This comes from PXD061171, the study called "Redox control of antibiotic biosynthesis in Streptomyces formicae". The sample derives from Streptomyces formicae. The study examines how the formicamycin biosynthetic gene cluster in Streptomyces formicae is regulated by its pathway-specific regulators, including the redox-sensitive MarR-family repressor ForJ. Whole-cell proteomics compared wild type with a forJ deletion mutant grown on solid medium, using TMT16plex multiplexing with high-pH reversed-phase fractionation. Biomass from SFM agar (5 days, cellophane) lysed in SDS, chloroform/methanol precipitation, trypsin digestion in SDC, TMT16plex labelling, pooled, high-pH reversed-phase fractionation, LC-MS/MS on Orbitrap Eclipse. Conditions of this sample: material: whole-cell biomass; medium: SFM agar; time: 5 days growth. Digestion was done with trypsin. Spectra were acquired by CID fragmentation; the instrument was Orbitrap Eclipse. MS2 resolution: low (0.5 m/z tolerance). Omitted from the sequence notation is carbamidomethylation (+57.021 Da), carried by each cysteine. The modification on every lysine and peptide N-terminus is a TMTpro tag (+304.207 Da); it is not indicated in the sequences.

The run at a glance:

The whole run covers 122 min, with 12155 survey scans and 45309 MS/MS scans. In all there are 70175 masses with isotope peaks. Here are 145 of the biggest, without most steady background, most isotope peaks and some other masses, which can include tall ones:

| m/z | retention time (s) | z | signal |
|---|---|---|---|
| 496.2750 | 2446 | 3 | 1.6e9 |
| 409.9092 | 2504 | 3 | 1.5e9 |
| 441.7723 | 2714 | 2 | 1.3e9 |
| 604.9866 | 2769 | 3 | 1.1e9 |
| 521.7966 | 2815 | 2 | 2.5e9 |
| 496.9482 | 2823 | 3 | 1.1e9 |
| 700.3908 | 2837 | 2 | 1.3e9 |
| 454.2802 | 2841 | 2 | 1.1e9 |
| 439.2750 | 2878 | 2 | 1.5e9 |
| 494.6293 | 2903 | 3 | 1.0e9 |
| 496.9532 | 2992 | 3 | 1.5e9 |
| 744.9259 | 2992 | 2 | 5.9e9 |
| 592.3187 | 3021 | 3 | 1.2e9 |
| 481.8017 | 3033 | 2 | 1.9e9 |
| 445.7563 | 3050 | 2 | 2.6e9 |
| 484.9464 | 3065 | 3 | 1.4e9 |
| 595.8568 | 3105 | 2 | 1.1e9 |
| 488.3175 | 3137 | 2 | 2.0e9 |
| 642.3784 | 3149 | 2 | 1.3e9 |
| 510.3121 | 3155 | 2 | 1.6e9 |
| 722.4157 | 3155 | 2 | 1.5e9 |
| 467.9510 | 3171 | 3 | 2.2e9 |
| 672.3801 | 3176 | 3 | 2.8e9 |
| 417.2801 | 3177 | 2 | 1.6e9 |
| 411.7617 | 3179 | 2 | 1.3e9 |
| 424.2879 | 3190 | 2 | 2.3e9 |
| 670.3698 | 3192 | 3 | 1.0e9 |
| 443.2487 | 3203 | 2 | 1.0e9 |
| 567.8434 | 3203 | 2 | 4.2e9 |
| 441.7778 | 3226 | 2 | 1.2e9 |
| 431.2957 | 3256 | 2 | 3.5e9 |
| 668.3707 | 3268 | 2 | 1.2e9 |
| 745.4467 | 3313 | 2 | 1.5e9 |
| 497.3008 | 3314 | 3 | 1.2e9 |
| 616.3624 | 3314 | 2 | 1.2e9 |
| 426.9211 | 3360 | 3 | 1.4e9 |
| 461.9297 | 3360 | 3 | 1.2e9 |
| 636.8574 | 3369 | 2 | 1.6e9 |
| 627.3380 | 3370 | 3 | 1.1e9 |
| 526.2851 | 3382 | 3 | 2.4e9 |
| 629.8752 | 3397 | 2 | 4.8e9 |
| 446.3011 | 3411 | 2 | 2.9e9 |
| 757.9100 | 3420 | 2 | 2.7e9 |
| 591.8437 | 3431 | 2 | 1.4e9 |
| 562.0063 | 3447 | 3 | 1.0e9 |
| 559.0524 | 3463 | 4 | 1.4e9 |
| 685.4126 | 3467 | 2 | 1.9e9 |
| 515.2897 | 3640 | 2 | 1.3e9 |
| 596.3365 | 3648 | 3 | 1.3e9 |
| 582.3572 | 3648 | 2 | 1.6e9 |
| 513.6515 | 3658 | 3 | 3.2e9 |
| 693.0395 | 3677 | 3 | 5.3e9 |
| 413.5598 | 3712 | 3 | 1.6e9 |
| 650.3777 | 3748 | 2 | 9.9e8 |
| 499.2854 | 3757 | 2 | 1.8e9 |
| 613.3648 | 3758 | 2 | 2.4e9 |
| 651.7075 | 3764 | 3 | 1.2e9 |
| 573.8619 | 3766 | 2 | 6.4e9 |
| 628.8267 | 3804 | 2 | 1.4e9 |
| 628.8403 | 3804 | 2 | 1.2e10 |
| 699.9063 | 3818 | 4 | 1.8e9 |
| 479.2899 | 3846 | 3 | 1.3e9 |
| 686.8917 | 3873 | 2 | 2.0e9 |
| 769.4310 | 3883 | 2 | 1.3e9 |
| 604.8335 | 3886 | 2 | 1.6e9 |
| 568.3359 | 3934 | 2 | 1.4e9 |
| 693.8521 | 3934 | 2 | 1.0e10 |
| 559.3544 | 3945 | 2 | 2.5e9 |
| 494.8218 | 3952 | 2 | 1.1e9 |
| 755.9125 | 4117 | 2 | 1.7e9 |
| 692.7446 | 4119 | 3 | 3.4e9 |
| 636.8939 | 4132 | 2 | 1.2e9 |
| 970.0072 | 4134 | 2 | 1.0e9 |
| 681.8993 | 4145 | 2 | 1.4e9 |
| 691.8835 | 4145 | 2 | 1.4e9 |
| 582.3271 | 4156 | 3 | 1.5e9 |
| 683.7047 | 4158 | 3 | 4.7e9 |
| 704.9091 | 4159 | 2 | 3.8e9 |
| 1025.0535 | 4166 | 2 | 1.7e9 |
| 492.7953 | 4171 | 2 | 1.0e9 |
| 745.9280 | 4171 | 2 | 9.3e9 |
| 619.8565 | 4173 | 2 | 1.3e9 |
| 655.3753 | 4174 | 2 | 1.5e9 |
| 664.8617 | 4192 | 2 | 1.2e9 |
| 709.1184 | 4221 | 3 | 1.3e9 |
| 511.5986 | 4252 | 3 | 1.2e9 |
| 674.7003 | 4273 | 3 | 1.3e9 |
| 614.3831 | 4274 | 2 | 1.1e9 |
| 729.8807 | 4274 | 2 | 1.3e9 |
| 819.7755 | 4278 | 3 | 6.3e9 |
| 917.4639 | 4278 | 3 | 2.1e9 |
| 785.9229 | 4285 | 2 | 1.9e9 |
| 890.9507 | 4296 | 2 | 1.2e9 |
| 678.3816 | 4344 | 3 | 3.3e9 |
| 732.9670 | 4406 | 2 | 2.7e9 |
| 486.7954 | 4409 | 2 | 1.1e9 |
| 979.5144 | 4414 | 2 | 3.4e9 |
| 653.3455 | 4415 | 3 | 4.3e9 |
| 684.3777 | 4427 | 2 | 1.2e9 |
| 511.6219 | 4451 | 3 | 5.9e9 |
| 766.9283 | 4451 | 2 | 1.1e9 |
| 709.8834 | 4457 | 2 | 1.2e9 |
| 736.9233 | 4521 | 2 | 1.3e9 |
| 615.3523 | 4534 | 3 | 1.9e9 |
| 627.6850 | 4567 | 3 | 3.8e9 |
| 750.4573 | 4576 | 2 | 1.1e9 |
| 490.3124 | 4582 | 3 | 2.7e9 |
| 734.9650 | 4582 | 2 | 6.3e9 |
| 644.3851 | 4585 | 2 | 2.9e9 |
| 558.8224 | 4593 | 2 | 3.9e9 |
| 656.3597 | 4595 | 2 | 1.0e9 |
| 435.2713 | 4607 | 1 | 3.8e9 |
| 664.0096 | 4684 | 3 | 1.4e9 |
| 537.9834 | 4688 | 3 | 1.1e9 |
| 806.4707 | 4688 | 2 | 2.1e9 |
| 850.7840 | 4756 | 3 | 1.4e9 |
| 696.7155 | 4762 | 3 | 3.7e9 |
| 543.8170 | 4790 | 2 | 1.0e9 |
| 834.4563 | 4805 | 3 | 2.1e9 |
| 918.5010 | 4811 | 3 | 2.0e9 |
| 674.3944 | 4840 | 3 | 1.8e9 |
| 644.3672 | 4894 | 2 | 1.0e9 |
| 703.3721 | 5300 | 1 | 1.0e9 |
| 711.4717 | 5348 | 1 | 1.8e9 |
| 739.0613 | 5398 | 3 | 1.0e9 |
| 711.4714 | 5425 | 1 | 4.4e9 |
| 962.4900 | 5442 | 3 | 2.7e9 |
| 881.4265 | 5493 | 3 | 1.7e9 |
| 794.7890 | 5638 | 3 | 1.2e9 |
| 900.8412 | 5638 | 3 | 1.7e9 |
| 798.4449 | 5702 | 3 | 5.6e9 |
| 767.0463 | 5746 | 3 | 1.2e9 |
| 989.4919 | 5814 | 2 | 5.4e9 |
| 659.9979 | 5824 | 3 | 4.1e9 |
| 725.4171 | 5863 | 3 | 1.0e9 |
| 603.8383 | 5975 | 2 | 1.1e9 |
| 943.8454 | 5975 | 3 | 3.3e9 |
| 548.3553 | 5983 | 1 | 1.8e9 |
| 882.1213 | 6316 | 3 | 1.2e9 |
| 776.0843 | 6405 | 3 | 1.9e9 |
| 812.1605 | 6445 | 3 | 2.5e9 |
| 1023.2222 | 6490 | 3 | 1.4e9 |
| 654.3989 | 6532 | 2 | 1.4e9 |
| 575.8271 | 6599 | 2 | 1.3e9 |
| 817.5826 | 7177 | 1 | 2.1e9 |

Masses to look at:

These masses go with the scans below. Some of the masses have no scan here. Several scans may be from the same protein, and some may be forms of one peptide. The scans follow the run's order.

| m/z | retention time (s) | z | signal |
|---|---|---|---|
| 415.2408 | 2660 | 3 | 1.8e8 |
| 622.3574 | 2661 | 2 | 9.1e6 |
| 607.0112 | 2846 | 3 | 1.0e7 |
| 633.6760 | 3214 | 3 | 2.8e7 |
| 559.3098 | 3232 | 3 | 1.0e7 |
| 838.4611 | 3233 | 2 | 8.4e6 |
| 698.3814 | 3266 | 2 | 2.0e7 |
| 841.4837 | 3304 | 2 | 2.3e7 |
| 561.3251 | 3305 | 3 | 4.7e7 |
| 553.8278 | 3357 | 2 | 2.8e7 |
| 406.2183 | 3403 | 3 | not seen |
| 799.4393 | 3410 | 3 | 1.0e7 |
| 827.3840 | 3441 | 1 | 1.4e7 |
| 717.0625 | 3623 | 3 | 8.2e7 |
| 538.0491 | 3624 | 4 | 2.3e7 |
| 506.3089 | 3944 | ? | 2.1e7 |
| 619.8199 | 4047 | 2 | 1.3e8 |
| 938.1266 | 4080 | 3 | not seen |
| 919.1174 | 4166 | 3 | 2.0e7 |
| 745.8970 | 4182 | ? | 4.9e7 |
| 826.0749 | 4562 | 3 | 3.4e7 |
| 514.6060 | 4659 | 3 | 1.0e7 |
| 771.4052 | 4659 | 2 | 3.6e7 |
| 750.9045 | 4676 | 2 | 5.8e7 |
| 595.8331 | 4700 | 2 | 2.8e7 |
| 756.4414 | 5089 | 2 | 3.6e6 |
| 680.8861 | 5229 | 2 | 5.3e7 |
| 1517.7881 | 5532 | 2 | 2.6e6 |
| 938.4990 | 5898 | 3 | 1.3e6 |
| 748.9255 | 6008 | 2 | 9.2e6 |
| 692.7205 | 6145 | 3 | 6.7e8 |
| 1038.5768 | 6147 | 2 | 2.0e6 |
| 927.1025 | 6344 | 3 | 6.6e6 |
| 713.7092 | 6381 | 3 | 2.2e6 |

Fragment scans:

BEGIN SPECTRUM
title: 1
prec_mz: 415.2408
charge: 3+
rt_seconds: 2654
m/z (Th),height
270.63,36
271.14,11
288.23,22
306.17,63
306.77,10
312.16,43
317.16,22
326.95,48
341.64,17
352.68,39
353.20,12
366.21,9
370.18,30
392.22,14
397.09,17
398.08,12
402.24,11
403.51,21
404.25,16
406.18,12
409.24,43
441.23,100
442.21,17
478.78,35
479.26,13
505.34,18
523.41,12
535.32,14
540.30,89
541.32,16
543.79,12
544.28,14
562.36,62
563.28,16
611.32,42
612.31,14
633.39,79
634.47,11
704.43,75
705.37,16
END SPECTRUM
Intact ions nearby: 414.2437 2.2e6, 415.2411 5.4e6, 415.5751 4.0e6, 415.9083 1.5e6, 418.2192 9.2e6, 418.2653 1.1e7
Rank 1: SLGAAVEHR - 99%
Source protein: N-carbamoylputrescine amidase (KY5_6137c, A0A291QI86)
Explained peaks: 441.23 y3; 540.30 y4; 633.39 b4; 704.43 b5; 306.17 y5²⁺; 562.36 b3; 409.24 p-H2O³⁺; 312.16 y2; 611.32 y5; 352.68 b5²⁺; 270.63 y4²⁺; 370.18 y7²⁺; 317.16 b4²⁺; 505.34 b2; 442.21 y3 iso1; 341.64 y6²⁺; 541.32 y4 iso1; 563.28 b3 iso1; 705.37 b5 iso1; 392.22 b1; 535.32 b8²⁺; 612.31 y5 iso1; 402.24 b6²⁺; 634.47 b4 iso1

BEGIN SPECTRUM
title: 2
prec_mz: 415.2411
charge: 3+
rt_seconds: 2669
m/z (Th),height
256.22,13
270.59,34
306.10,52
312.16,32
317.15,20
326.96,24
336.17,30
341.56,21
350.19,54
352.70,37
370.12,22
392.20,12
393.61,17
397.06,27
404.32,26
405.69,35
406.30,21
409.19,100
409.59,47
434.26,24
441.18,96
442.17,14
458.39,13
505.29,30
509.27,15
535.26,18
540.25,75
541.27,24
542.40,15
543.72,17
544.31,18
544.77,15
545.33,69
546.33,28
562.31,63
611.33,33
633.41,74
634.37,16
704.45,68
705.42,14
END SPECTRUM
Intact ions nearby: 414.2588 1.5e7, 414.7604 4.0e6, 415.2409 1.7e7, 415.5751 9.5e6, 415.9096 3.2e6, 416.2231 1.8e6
The same precursor as scan 1 and at about the same time. Recurring here: scan 1's y2, y3, y4, y4²⁺, y5, y5²⁺, y6²⁺ and y7²⁺.
Rank 1: SLGAAVEHR - 99%
Source protein: N-carbamoylputrescine amidase (KY5_6137c, A0A291QI86)
Explained peaks: 409.19 p-H2O³⁺; 441.18 y3; 540.25 y4; 633.41 b4; 704.45 b5; 562.31 b3; 306.10 y5²⁺; 352.70 b5²⁺; 270.59 y4²⁺; 611.33 y5; 312.16 y2; 505.29 b2; 541.27 y4 iso1; 370.12 y7²⁺; 341.56 y6²⁺; 317.15 b4²⁺; 535.26 b8²⁺; 544.31 b3-H2O; 634.37 b4 iso1; 705.42 b5 iso1; 442.17 y3 iso1; 392.20 b1

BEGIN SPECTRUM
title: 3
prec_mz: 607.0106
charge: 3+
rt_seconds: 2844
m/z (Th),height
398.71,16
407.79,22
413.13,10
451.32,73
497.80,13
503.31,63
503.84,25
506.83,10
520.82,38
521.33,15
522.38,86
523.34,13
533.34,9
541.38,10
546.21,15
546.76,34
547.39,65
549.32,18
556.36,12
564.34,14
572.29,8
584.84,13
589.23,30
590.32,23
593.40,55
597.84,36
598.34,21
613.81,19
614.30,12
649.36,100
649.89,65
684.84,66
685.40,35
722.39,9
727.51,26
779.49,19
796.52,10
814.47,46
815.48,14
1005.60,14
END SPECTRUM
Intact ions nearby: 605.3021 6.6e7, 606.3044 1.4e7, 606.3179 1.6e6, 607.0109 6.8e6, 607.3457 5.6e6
Rank 1: HVSVSPEGEAAK - 99%
Source protein: Conserved membrane protein in copper uptake, YcnI (KY5_3980, A0A291QBQ3)
Explained peaks: 649.36 b10²⁺; 522.38 y2; 451.32 y1; 684.84 b11²⁺; 503.31 y7²⁺; 593.40 y3; 814.47 b5; 520.82 b7²⁺; 546.76 y8²⁺; 727.51 b4; 407.79 b5²⁺; 613.81 b9²⁺; 779.49 y5; 549.32 b8²⁺; 815.48 b5 iso1; 1005.60 y7; 796.52 b5-H2O; 541.38 b2; 722.39 y4

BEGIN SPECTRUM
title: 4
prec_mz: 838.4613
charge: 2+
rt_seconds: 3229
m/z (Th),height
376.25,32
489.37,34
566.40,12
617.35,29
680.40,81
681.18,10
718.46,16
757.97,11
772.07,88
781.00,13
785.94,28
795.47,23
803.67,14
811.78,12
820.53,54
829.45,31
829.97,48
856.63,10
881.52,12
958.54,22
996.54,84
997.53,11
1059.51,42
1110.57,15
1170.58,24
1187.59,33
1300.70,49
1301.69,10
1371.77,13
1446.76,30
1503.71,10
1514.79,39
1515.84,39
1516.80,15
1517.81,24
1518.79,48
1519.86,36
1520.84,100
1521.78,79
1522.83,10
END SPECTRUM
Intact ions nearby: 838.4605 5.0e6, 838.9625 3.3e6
Rank 1: AIQTYDNKD - 99%
Source protein: Conserved membrane protein in copper uptake, YcnI (KY5_3980, A0A291QBQ3)
Explained peaks: 772.07 b8²⁺; 996.54 b6; 680.40 y3; 1300.70 y8; 1059.51 y6; 489.37 b2; 1187.59 y7; 376.25 b1; 829.45 p-H2O²⁺; 617.35 b3; 1170.58 y7-NH3; 795.47 y4; 958.54 y5; 718.46 b4; 1110.57 b7; 881.52 b5; 566.40 y2; 997.53 b6 iso1; 1301.69 y8 iso1

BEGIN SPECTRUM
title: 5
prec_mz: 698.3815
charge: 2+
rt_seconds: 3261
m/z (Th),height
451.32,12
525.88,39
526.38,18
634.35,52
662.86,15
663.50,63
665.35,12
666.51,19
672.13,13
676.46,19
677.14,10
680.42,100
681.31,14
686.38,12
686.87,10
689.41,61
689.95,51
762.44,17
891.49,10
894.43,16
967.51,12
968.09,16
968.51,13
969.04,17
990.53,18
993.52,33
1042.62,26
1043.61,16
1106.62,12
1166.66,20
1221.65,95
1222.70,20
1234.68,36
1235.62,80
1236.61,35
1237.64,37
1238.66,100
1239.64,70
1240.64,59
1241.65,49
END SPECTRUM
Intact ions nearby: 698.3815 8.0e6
Rank 1: TNNPYVLDR - 99%
Source protein: N-carbamoylputrescine amidase (KY5_6137c, A0A291QI86)
Explained peaks: 1221.65 b8; 689.41 p-H2O²⁺; 634.35 b3; 993.52 b6; 1222.70 b8 iso1; 990.53 y8; 762.44 y6; 894.43 b5; 665.35 y5; 1106.62 b7

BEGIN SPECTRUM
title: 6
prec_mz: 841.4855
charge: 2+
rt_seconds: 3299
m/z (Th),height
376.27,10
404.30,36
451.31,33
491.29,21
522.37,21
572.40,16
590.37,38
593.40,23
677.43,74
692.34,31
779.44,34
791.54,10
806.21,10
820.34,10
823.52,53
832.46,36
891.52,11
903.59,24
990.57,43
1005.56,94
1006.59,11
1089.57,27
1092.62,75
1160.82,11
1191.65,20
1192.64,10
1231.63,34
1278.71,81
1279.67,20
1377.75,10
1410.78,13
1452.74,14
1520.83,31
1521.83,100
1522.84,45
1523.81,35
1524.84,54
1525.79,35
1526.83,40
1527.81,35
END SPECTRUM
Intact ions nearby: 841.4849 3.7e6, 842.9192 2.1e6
Compared with scan 3, the neutral mass is about 137.05 Da lighter. Recurring here: scan 3's y1, y2, y3, y5 and y7. Moved by the same mass: that scan's b2 to 404.30 (b1 here), b4 to 590.37 (b3 here), b5 to 677.43 (b4 here).
Rank 1: VSVSPEGEAAK - 99%
Source protein: Conserved membrane protein in copper uptake, YcnI (KY5_3980, A0A291QBQ3)
Explained peaks: 1005.56 y7; 1278.71 y10; 1092.62 y8; 677.43 b4; 590.37 b3; 404.30 b1; 832.46 p-H2O²⁺; 1231.63 b10; 779.44 y5; 451.31 y1; 1089.57 b8; 903.59 b6; 593.40 y3; 522.37 y2; 491.29 b2; 1279.67 y10 iso1; 1191.65 y9; 572.40 b3-H2O; 1006.59 y7 iso1; 891.52 y6-NH3; 1192.64 y9 iso1; 376.27 a1

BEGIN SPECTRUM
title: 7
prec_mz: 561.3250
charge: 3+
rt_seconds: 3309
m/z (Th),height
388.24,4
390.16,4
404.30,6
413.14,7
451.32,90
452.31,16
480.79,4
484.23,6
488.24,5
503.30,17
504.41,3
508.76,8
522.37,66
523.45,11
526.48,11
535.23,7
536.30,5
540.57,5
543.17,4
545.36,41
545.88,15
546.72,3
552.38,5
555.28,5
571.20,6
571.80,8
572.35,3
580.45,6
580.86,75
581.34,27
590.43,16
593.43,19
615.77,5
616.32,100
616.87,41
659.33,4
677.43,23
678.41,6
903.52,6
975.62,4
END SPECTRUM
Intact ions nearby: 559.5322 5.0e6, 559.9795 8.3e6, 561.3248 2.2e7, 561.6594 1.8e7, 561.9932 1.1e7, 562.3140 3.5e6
Same neutral mass as scan 6, in a different charge state and at about the same time. Shared peaks include scan 6's b1, b3, b4, b6, y1, y2 and y3.
Rank 1: VSVSPEGEAAK - 99%
Source protein: Conserved membrane protein in copper uptake, YcnI (KY5_3980, A0A291QBQ3)
Explained peaks: 616.32 b10²⁺; 451.32 y1; 580.86 b9²⁺; 522.37 y2; 545.36 b8²⁺; 677.43 b4; 593.43 y3; 503.30 y7²⁺; 590.43 b3; 523.45 y2 iso1; 571.80 b9-H2O²⁺; 903.52 b6; 678.41 b4 iso1; 404.30 b1; 390.16 y5²⁺; 480.79 b7²⁺; 659.33 b4-H2O

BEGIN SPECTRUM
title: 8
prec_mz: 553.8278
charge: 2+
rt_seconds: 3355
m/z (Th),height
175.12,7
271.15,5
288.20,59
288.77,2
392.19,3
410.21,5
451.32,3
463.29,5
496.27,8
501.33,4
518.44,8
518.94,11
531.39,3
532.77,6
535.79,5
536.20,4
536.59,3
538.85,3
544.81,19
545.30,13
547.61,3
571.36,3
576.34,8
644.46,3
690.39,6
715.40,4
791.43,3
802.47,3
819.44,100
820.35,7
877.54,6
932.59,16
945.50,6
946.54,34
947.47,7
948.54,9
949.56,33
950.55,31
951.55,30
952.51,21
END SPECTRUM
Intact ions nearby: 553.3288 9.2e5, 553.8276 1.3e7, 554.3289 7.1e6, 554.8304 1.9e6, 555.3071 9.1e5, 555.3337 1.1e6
Rank 1: SALNELR - 99%
Source protein: histidine kinase (KY5_2150c, A0A291Q6J3)
Explained peaks: 819.44 b5; 288.20 y2; 544.81 p-H2O²⁺; 932.59 b6; 576.34 b3; 820.35 b5 iso1; 175.12 y1; 690.39 b4; 463.29 b2; 271.15 y2-NH3; 715.40 y6; 392.19 b1; 791.43 a5; 644.46 y5; 531.39 y4; 802.47 b5-NH3

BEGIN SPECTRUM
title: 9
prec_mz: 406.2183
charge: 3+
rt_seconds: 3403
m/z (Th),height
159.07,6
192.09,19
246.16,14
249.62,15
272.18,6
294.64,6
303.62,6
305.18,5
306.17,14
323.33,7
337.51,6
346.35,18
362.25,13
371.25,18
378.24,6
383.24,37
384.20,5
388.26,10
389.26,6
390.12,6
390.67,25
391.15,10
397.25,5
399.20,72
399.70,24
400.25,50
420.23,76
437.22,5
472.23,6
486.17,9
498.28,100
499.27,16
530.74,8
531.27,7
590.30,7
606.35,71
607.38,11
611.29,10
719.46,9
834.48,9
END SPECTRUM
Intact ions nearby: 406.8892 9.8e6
Rank 1: DWLDHAR - 99%
Source protein: Bifunctional (P)ppGpp synthetase/guanosine-3',5'-bis(Diphosphate) 3'-pyrophosphohydrolase (J4032_09100, A0ABY3WM74)
Explained peaks: 498.28 y4; 420.23 b1; 399.20 y6²⁺; 606.35 b2; 383.24 y3; 192.09 y3²⁺; 499.27 y4 iso1; 249.62 y4²⁺; 246.16 y2; 306.17 y5²⁺; 607.38 b2 iso1; 611.29 y5; 834.48 b4; 719.46 b3; 486.17 b5²⁺; 159.07 W immonium; 384.20 y3 iso1

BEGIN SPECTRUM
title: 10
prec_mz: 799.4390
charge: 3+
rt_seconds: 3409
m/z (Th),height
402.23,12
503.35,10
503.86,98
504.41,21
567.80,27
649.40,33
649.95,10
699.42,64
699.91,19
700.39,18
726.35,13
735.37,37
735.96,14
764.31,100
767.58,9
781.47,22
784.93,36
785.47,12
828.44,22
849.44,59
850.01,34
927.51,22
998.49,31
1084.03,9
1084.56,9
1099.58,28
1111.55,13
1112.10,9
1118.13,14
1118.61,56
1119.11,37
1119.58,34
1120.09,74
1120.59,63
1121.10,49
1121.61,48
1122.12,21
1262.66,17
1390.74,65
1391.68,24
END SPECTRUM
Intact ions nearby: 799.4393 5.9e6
Rank 1: KGPDGAYTAVEPAEGAVR - 99%
Source protein: Putative helicase protein (KY5_3109c, A0A291Q9F3)
Explained peaks: 503.86 b4²⁺; 1390.74 y14; 699.42 y7; 849.44 b11²⁺; 735.37 b9²⁺; 784.93 b10²⁺; 649.40 b7²⁺; 998.49 y10 or b14²⁺; 1099.58 y11; 567.80 b6²⁺; 1391.68 y14 iso1; 927.51 y9; 828.44 y8; 699.91 b8²⁺; 1262.66 y12; 1111.55 b17²⁺; 726.35 b9-H2O²⁺; 402.23 y4

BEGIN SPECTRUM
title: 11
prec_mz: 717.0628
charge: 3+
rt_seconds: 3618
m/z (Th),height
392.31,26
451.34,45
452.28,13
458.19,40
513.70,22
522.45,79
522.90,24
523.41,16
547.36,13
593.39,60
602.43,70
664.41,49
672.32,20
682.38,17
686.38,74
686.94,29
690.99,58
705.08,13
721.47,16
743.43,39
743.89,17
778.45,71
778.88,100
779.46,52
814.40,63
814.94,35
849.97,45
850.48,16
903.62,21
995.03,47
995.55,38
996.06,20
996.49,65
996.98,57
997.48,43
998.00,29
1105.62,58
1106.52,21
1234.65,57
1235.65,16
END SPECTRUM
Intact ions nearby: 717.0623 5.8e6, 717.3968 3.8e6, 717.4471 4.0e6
Rank 1: LELTAASDEHGGAAAK - 99%
Source protein: Conserved membrane protein in copper uptake, YcnI (KY5_3980, A0A291QBQ3)
Explained peaks: 778.88 b13²⁺; 522.45 y2; 686.38 b10²⁺; 778.45 y6; 814.40 b14²⁺; 593.39 y3; 1105.62 b8; 1234.65 b9; 664.41 y4; 849.97 b15²⁺; 451.34 y1; 743.43 b12²⁺ or b4-H2O; 522.90 y8²⁺; 903.62 b6; 1106.52 b8 iso1; 721.47 y5; 1235.65 b9 iso1; 547.36 b2; 452.28 y1 iso1

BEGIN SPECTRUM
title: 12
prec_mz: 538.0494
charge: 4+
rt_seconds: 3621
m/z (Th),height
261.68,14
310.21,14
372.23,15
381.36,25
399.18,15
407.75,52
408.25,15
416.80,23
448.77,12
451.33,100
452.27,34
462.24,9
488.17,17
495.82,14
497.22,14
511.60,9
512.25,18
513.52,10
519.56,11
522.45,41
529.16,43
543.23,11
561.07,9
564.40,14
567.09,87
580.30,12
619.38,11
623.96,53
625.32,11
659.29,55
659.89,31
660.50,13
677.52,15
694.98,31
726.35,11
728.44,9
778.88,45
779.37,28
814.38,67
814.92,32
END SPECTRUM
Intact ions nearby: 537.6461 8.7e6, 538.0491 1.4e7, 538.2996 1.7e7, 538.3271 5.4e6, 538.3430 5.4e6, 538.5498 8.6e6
The same neutral mass as scan 11, in a different charge state and at about the same time. Recurring here: that scan's b13²⁺, b14²⁺, y1 and y2.
Rank 1: LELTAASDEHGGAAAK - 99%
Source protein: Conserved membrane protein in copper uptake, YcnI (KY5_3980, A0A291QBQ3)
Explained peaks: 451.33 y1; 814.38 b14²⁺; 659.29 y11²⁺; 623.96 y10²⁺; 778.88 b13²⁺; 522.45 y2; 452.27 y1 iso1; 694.98 y12²⁺; 677.52 b10-H2O²⁺; 580.30 y9²⁺; 519.56 a2

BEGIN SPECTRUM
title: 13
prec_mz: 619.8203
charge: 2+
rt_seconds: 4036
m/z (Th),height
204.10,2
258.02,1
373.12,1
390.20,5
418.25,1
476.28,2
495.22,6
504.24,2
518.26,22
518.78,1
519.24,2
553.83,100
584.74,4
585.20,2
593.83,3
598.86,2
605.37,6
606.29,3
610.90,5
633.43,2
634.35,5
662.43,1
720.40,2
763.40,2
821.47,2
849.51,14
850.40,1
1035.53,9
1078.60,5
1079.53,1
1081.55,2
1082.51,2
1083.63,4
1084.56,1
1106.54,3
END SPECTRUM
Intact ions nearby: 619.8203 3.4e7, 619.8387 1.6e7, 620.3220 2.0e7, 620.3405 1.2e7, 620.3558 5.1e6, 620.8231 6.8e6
Rank 1: TNLSEWAN - 99%
Source protein: N-carbamoylputrescine amidase (KY5_6137c, A0A291QI86)
Explained peaks: 849.51 b5; 1035.53 b6; 605.37 a3; 390.20 y3; 1078.60 a7; 610.90 p-H2O²⁺; 1106.54 b7; 633.43 b3; 720.40 b4; 204.10 y2; 850.40 b5 iso1

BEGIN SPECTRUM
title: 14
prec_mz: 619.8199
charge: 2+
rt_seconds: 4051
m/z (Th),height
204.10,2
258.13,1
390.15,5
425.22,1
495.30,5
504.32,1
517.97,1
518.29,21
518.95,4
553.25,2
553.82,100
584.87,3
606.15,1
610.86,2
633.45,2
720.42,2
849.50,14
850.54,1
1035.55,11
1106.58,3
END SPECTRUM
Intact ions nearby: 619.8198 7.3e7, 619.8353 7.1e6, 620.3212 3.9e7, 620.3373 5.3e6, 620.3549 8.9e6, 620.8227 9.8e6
The same precursor as scan 13 and at about the same time. Recurring here: scan 13's b3, b4, b5, b6, b7, y2 and y3.
Rank 1: TNLSEWAN - 99%
Source protein: N-carbamoylputrescine amidase (KY5_6137c, A0A291QI86)
Explained peaks: 849.50 b5; 1035.55 b6; 390.15 y3; 1106.58 b7; 610.86 p-H2O²⁺; 633.45 b3; 204.10 y2; 720.42 b4; 850.54 b5 iso1

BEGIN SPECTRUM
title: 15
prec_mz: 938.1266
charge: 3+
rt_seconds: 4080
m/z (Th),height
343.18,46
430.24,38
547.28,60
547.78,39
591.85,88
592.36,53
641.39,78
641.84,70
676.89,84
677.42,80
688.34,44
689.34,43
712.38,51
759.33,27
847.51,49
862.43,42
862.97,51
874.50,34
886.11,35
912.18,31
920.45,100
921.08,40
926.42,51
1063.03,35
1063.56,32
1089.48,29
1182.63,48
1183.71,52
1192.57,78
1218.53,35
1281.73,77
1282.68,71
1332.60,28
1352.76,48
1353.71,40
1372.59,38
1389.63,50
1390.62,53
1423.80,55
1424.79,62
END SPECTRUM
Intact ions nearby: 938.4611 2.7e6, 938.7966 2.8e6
Rank 1: SIADGVTYAVAAGNENTN[+0.9840]AGNSSPAR - 90% / SIADGVTYAVAAGNEN[+0.9840]TNAGNSSPAR - 10%
The doubt is over which residue is modified.
Source protein: Alkaline serine exoprotease A (KY5_1576, A0A291Q560)
Explained peaks (top candidate): 1281.73 b10; 1282.68 b10 iso1; 1423.80 b12; 1390.62 y14 iso1; 1389.63 y14; 847.51 b6; 1352.76 b11; 1182.63 b9; 343.18 y3; 688.34 y7; 862.43 b15²⁺; 1353.71 b11 iso1; 430.24 y4; 1063.03 b19²⁺; 1218.53 y12; 874.50 y9; 1089.48 y11; 1332.60 y13; 759.33 y8

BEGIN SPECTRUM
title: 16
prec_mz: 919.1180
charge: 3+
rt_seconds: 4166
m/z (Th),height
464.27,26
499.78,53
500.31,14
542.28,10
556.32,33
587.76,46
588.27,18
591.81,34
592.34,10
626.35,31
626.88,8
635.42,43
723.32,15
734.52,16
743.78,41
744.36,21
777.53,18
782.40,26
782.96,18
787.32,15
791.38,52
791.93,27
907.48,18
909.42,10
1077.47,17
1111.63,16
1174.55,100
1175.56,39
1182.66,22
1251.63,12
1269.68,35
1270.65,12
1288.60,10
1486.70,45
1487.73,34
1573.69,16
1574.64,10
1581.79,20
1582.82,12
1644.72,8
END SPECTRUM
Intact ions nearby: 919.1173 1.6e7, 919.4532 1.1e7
Rank 1: AAHDLDAIASPTNPPAWTTDCAR - 99%
Source protein: N-carbamoylputrescine amidase (KY5_6137c, A0A291QI86)
Explained peaks: 1174.55 y10; 499.78 b7²⁺; 791.38 b13²⁺; 587.76 y10²⁺; 1486.70 y13; 635.42 b10²⁺; 743.78 y13²⁺; 1269.68 b10; 1487.73 y13 iso1; 591.81 b9²⁺; 556.32 a3; 782.40 b13-H2O²⁺; 464.27 b6²⁺; 1182.66 b9; 1581.79 b13; 1077.47 y9; 1111.63 b8; 734.52 b12²⁺; 1573.69 y14; 723.32 y6; 787.32 y14²⁺; 1582.82 b13 iso1; 1270.65 b10 iso1; 1251.63 b10-H2O; 1288.60 y11; 1574.64 y14 iso1; 909.42 y7; 1644.72 y15

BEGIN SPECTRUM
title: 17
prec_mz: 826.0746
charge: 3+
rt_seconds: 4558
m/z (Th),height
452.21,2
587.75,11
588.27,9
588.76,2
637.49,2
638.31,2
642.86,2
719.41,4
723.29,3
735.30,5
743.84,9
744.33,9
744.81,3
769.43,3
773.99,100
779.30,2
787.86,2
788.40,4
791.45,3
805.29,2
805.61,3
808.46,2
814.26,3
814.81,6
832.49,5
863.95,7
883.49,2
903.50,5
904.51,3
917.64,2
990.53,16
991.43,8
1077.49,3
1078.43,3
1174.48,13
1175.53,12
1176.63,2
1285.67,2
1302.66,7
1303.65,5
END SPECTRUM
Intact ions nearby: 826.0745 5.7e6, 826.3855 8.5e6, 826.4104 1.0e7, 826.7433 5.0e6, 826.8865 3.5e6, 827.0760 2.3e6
Against scan 16, this peptide measures about 279.13 Da lighter. Shared peaks include scan 16's y6, y9, y10 and y10²⁺. Moved by the same mass: scan 16's b8 to 832.49 (b5 here), b9 to 903.50 (b6 here), b10 to 990.53 (b7 here), b13 to 1302.66 (b10 here).
Rank 1: DLDAIASPTNPPAWTTDCAR - 90%
Source protein: N-carbamoylputrescine amidase (KY5_6137c, A0A291QI86)
Explained peaks: 990.53 b7; 1174.48 y10; 587.75 y10²⁺; 744.33 y13²⁺; 991.43 b7 iso1; 1302.66 b10; 903.50 b6; 1303.65 b10 iso1; 832.49 b5; 719.41 b4; 1077.49 y9; 904.51 b6 iso1; 723.29 y6; 1285.67 b10-NH3; 642.86 b10-H2O²⁺

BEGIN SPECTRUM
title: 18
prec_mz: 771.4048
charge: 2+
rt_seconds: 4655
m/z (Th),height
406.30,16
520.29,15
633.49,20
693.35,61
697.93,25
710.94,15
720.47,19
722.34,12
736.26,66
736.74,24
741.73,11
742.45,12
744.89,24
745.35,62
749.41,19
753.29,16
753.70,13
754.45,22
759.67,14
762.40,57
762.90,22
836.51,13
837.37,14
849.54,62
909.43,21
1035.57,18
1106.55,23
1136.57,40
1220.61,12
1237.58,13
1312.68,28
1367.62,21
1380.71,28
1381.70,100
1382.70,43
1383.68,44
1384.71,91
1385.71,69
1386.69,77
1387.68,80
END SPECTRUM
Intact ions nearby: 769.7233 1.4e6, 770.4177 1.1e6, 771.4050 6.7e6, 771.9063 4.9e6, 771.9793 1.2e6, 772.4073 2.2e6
Against scan 13, this peptide measures about 303.17 Da heavier. The peaks in common include scan 13's b3, b4, b5, b6 and b7. Moved by the same mass: scan 13's y3 to 693.35 (y5 here).
Rank 1: TNLSEWANFR - 99%
Source protein: N-carbamoylputrescine amidase (KY5_6137c, A0A291QI86)
Explained peaks: 849.54 b5; 693.35 y5; 762.40 p-H2O²⁺; 1136.57 y9; 1106.55 b7; 909.43 y7; 1367.62 b9; 633.49 b3; 720.47 b4; 1035.57 b6; 406.30 b1; 520.29 b2; 1220.61 b8

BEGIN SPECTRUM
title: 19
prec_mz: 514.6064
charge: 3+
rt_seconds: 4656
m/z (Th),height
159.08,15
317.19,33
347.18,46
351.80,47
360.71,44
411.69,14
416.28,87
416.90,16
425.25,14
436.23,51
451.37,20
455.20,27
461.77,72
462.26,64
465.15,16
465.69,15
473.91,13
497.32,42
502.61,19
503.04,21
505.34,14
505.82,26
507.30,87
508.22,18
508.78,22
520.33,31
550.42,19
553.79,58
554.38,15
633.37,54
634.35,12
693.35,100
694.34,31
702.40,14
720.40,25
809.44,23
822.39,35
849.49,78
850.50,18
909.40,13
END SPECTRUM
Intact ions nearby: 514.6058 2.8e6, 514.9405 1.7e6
Same neutral mass as scan 18, in a different charge state and at about the same time. Recurring here: scan 18's b2, b3, b4, b5, y5 and y7.
Rank 1: TNLSEWANFR - 99%
Source protein: N-carbamoylputrescine amidase (KY5_6137c, A0A291QI86)
Explained peaks: 693.35 y5; 416.28 b5-H2O²⁺; 507.30 y4; 849.49 b5; 553.79 b7²⁺; 633.37 b3; 436.23 y3; 347.18 y5²⁺; 822.39 y6; 520.33 b2; 694.34 y5 iso1; 455.20 y7²⁺; 720.40 b4; 508.78 p-H2O³⁺; 850.50 b5 iso1; 508.22 y4 iso1; 159.08 W immonium; 425.25 b5²⁺; 411.69 y6²⁺; 702.40 b4-H2O; 909.40 y7; 634.35 b3 iso1

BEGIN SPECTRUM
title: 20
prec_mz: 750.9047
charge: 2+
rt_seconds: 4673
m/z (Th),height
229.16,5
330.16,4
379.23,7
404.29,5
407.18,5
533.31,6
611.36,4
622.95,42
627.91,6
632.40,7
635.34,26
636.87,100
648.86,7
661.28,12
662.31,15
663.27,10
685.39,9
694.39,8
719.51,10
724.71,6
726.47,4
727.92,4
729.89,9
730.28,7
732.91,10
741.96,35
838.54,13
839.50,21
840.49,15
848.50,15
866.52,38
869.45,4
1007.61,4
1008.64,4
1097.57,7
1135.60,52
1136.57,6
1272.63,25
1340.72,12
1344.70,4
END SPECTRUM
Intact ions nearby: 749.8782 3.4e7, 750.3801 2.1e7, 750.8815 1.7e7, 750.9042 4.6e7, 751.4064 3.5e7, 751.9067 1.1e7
Rank 1: VEVSFPGDHPL - 99%
Source protein: Conserved membrane protein in copper uptake, YcnI (KY5_3980, A0A291QBQ3)
Explained peaks: 636.87 b9²⁺; 1135.60 b8; 866.52 b5; 741.96 p-H2O²⁺; 635.34 y6; 1272.63 b9; 848.50 b5-H2O; 838.54 a5; 719.51 b4; 685.39 b10²⁺; 632.40 b3; 1097.57 y10; 533.31 b2; 1136.57 b8 iso1; 404.29 b1; 229.16 y2; 869.45 y8

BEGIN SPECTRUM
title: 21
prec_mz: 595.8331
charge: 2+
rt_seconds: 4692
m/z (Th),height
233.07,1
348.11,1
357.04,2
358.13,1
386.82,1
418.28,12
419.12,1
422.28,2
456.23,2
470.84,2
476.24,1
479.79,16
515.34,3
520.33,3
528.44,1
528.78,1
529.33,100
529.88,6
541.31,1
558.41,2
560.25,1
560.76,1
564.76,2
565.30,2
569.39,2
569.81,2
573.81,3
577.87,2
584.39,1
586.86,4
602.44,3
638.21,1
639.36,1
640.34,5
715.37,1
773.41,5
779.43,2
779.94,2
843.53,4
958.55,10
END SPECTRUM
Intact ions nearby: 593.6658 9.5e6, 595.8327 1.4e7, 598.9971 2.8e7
Rank 1: LPSLGADVD - 99%
Source protein: N-carbamoylputrescine amidase (KY5_6137c, A0A291QI86)
Explained peaks: 418.28 b1; 958.55 b7; 773.41 y8; 586.86 p-H2O²⁺; 843.53 b6; 602.44 b3; 515.34 b2; 348.11 y3; 419.12 b1 iso1; 233.07 y2

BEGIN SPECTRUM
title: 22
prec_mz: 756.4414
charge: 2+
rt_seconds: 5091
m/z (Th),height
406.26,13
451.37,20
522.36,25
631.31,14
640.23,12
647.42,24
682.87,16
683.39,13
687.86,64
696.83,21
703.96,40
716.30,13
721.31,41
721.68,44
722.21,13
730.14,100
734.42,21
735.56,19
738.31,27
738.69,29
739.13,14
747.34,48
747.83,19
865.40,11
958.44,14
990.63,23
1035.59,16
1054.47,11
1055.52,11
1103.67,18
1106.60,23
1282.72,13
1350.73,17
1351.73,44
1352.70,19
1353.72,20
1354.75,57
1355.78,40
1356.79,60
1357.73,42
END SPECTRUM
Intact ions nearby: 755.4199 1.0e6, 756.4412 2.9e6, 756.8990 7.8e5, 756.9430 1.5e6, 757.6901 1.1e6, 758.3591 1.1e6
Rank 1: TAGLLTELYAR - 99%
Source protein: Methionine synthase, vitamin-B12 independent, putative (KY5_5651, A0A291QG38)
Explained peaks: 747.34 p-H2O²⁺; 522.36 y4; 647.42 b4; 990.63 b7; 1106.60 y10; 734.42 y6-H2O; 1103.67 b8; 1035.59 y9; 406.26 b1; 865.40 y7

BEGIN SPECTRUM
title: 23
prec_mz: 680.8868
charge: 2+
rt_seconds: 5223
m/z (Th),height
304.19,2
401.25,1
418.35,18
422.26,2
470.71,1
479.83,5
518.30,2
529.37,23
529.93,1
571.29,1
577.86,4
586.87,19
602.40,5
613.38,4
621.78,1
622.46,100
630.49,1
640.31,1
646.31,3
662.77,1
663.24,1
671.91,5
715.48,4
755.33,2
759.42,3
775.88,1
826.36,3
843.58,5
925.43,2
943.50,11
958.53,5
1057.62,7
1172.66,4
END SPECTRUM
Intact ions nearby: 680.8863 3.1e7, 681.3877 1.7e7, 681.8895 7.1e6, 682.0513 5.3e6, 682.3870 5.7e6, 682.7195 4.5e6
Compared with scan 21, the neutral mass is about 170.11 Da heavier. The peaks in common include scan 21's b1, b3, b6 and b7. Shifted by that mass: that scan's y3 to 518.30 (y5 here), y8 to 943.50 (y10 here).
Rank 1: LPSLGADVDAV - 99%
Source protein: N-carbamoylputrescine amidase (KY5_6137c, A0A291QI86)
Explained peaks: 418.35 b1; 943.50 y10; 1057.62 b8; 843.58 b6; 602.40 b3; 958.53 b7; 671.91 p-H2O²⁺; 1172.66 b9; 715.48 b4; 646.31 y7; 759.42 y8; 518.30 y5; 304.19 y3; 571.29 y6-H2O

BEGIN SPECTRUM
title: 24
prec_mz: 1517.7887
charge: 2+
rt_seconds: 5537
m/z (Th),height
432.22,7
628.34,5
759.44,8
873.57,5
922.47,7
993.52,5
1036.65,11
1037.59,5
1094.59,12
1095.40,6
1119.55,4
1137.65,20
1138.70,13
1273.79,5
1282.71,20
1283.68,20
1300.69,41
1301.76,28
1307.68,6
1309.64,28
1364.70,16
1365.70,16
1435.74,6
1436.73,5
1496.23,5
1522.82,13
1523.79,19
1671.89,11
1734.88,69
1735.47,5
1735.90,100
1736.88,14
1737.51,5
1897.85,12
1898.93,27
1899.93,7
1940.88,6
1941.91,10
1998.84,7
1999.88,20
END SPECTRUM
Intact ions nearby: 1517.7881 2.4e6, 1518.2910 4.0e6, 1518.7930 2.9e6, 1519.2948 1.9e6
Rank 1: LPLSGTYTYPDSAGGGVTAYVIDTGVR - 99%
Source protein: Alkaline serine exoprotease A (KY5_1576, A0A291Q560)
Explained peaks: 1734.88 y18; 1300.69 b9; 1301.76 b9 iso1; 1137.65 b8; 1282.71 b9-H2O; 1283.68 b9-H2O iso1; 1365.70 y14 iso1; 1364.70 y14; 1138.70 b8 iso1; 1522.82 y16; 1094.59 y10; 1897.85 y19; 1036.65 b7; 759.44 y7; 1998.84 y20; 432.22 y4; 922.47 y8; 1095.40 y10 iso1; 1307.68 y13; 1435.74 y15; 1940.88 b17; 1037.59 b7 iso1; 993.52 y9; 628.34 b3; 1436.73 y15 iso1; 873.57 b6; 1119.55 b8-H2O

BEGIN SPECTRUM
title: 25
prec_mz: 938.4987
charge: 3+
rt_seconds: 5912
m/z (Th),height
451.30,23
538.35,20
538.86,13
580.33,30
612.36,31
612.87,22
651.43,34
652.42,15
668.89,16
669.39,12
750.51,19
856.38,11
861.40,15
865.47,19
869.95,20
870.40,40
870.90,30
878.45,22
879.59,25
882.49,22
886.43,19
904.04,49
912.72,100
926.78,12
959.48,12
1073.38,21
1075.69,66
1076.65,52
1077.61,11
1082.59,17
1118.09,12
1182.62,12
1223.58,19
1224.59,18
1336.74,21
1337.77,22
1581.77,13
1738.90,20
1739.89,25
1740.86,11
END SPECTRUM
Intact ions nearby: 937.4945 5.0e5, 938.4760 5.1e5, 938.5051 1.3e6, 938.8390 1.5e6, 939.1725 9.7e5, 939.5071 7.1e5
Rank 1: FMGEIQNVIDEGTPVEVAEK - 90%
Source protein: Enoyl-CoA hydratase / 3-hydroxyacyl-CoA dehydrogenase / 3-hydroxybutyryl-CoA epimerase (KY5_6197c, A0A291QIE8)
Explained peaks: 1075.69 y7; 1076.65 y7 iso1; 870.40 b13²⁺; 651.43 y3; 612.36 a3; 580.33 y2; 879.59 y5; 1739.89 b13 iso1; 451.30 y1; 882.49 b5; 1337.77 b9 iso1; 1336.74 b9; 538.35 y7²⁺; 1738.90 b13; 1223.58 b8; 750.51 y4; 865.47 b5-NH3; 1224.59 b8 iso1; 668.89 b9²⁺; 652.42 y3 iso1; 959.48 b15-H2O²⁺ or b15-NH3²⁺

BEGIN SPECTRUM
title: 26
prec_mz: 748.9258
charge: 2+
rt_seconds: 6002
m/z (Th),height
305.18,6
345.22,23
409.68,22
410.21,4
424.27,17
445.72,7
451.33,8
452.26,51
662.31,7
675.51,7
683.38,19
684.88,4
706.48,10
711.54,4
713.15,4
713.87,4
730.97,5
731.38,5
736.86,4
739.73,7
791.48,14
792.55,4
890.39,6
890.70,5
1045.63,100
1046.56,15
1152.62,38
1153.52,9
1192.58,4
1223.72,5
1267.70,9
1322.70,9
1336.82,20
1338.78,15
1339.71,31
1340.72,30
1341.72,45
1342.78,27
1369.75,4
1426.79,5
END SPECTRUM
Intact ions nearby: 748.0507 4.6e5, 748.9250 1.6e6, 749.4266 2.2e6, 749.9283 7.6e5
Rank 1: FPLEVFDAVR - 99%
Source protein: Anthraniloyl-CoA monooxygenase (KY5_6122, A0A291QH52)
Explained peaks: 1045.63 y9; 452.26 b1; 1152.62 b7; 345.22 y3; 409.68 y7-H2O²⁺ or y7-NH3²⁺; 424.27 a1; 1046.56 y9 iso1; 791.48 b4; 706.48 y6; 1153.52 b7 iso1; 1322.70 b9; 662.31 b3; 890.39 b5; 1223.72 b8; 792.55 b4 iso1

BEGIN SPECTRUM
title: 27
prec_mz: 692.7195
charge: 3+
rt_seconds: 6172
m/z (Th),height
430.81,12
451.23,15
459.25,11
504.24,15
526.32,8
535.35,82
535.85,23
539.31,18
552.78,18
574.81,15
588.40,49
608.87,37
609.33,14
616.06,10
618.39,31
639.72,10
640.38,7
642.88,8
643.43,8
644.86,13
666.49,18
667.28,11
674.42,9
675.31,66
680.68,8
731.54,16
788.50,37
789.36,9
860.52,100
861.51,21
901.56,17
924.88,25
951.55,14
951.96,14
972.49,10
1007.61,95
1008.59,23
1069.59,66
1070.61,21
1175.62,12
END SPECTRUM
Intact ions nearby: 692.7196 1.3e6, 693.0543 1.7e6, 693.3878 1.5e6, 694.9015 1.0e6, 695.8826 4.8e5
Rank 1: LAELEFPALLSEFHR - 99%
Source protein: N-carbamoylputrescine amidase (KY5_6137c, A0A291QI86)
Explained peaks: 860.52 b5; 1007.61 b6; 535.35 y9²⁺; 675.31 y5; 1069.59 y9; 588.40 y4 or b8²⁺; 608.87 y10²⁺; 788.50 y6; 618.39 b3; 1008.59 b6 iso1; 1070.61 y9 iso1; 861.51 b5 iso1; 552.78 b7²⁺; 901.56 y7; 731.54 b4; 451.23 y7²⁺; 951.55 b14²⁺; 644.86 b9²⁺; 430.81 b5²⁺; 1175.62 b8; 459.25 y3; 972.49 y8; 789.36 y6 iso1; 526.32 y9-H2O²⁺

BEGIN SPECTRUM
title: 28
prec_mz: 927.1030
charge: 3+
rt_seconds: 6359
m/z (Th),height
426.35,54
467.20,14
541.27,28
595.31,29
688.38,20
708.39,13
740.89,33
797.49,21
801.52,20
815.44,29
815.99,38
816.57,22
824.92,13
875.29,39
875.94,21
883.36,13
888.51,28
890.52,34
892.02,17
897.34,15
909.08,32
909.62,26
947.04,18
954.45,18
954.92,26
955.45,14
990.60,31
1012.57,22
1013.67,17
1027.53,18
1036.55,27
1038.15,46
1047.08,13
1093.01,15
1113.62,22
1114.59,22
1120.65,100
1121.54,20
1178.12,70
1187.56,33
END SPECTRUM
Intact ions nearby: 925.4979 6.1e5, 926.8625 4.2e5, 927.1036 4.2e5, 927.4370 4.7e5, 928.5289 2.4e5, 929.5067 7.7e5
Rank 1: no confident match

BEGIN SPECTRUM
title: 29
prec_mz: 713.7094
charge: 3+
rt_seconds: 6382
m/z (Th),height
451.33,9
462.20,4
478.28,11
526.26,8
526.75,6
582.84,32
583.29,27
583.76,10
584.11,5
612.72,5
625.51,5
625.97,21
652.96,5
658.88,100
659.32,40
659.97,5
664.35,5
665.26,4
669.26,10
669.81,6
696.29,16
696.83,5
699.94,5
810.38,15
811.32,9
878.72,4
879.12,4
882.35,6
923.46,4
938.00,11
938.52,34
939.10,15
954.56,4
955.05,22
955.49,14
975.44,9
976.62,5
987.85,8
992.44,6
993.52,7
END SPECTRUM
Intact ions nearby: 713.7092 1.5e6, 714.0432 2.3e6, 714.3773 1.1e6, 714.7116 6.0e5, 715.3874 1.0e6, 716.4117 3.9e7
Rank 1: FPVSMGQLPENADALVF - 60% / other - 40%
Source protein: Conserved membrane protein in copper uptake, YcnI (KY5_3980, A0A291QBQ3), if the peptide is right
Explained peaks: 582.84 b8²⁺; 696.29 b10²⁺; 938.00 b15²⁺; 975.44 y9; 976.62 y9 iso1; 923.46 b6

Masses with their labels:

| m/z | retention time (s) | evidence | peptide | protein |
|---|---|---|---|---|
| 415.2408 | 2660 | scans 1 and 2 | SLGAAVEHR | N-carbamoylputrescine amidase (A0A291QI86) |
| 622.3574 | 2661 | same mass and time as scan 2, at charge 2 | SLGAAVEHR | N-carbamoylputrescine amidase (A0A291QI86) |
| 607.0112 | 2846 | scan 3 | HVSVSPEGEAAK | Conserved membrane protein in copper uptake, YcnI (A0A291QBQ3) |
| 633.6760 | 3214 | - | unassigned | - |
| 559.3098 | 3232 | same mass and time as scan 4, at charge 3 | AIQTYDNKD | Conserved membrane protein in copper uptake, YcnI (A0A291QBQ3) |
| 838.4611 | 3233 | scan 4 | AIQTYDNKD | Conserved membrane protein in copper uptake, YcnI (A0A291QBQ3) |
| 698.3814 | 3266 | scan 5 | TNNPYVLDR | N-carbamoylputrescine amidase (A0A291QI86) |
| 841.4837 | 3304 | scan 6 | VSVSPEGEAAK | Conserved membrane protein in copper uptake, YcnI (A0A291QBQ3) |
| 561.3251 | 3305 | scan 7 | VSVSPEGEAAK | Conserved membrane protein in copper uptake, YcnI (A0A291QBQ3) |
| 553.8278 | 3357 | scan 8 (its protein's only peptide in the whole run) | SALNELR | histidine kinase (A0A291Q6J3) (rests on one peptide) |
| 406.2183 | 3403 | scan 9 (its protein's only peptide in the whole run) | DWLDHAR | Bifunctional (P)ppGpp synthetase/guanosine-3',5'-bis(Diphosphate) 3'-pyrophosphohydrolase (A0ABY3WM74) (rests on one peptide) |
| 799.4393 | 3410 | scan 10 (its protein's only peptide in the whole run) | KGPDGAYTAVEPAEGAVR | Putative helicase protein (A0A291Q9F3) (rests on one peptide) |
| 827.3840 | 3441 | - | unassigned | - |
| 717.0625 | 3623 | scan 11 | LELTAASDEHGGAAAK | Conserved membrane protein in copper uptake, YcnI (A0A291QBQ3) |
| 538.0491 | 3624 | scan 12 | LELTAASDEHGGAAAK | Conserved membrane protein in copper uptake, YcnI (A0A291QBQ3) |
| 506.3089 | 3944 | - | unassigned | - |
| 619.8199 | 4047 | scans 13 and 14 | TNLSEWAN | N-carbamoylputrescine amidase (A0A291QI86) |
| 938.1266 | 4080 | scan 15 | SIADGVTYAVAAGNENTN[+0.9840]AGNSSPAR (site uncertain) | Alkaline serine exoprotease A (A0A291Q560) |
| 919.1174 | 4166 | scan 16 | AAHDLDAIASPTNPPAWTTDCAR | N-carbamoylputrescine amidase (A0A291QI86) |
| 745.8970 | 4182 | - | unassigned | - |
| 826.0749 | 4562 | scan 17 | DLDAIASPTNPPAWTTDCAR | N-carbamoylputrescine amidase (A0A291QI86) |
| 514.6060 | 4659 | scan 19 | TNLSEWANFR | N-carbamoylputrescine amidase (A0A291QI86) |
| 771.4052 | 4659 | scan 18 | TNLSEWANFR | N-carbamoylputrescine amidase (A0A291QI86) |
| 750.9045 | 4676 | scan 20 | VEVSFPGDHPL | Conserved membrane protein in copper uptake, YcnI (A0A291QBQ3) |
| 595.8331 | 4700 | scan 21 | LPSLGADVD | N-carbamoylputrescine amidase (A0A291QI86) |
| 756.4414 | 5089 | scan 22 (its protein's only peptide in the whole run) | TAGLLTELYAR | Methionine synthase, vitamin-B12 independent, putative (A0A291QG38) (rests on one peptide) |
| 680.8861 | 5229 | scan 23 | LPSLGADVDAV | N-carbamoylputrescine amidase (A0A291QI86) |
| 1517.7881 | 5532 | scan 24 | LPLSGTYTYPDSAGGGVTAYVIDTGVR | Alkaline serine exoprotease A (A0A291Q560) |
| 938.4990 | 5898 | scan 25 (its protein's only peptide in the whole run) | FMGEIQNVIDEGTPVEVAEK | Enoyl-CoA hydratase / 3-hydroxyacyl-CoA dehydrogenase / 3-hydroxybutyryl-CoA epimerase (A0A291QIE8) (rests on one peptide) |
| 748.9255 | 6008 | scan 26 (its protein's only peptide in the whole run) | FPLEVFDAVR | Anthraniloyl-CoA monooxygenase (A0A291QH52) (rests on one peptide) |
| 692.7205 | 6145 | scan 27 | LAELEFPALLSEFHR | N-carbamoylputrescine amidase (A0A291QI86) |
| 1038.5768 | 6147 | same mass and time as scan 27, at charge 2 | LAELEFPALLSEFHR | N-carbamoylputrescine amidase (A0A291QI86) |
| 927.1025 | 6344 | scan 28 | unassigned | - |
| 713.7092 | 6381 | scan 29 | FPVSMGQLPENADALVF (uncertain) | Conserved membrane protein in copper uptake, YcnI (A0A291QBQ3), if the peptide is right |

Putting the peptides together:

- Scans 1, 2, 5, 13, 14, 16, 17, 18, 19, 21, 23 and 27: 9 peptides of N-carbamoylputrescine amidase (KY5_6137c, A0A291QI86). These scans cover residues 107-116, 131-139, 246-256, 282-296, 368-390 and 438-446 of its 464 residues.
- Scans 3, 4, 6, 7, 11, 12 and 20: 5 peptides of Conserved membrane protein in copper uptake, YcnI (KY5_3980, A0A291QBQ3). These scans cover residues 28-39, 61-71, 144-152 and 174-189 of its 240 residues. Scan 29 may belong here too.
- Scans 15 and 24: 2 peptides of Alkaline serine exoprotease A (KY5_1576, A0A291Q560). These scans cover residues 142-168 and 273-298 of its 405 residues.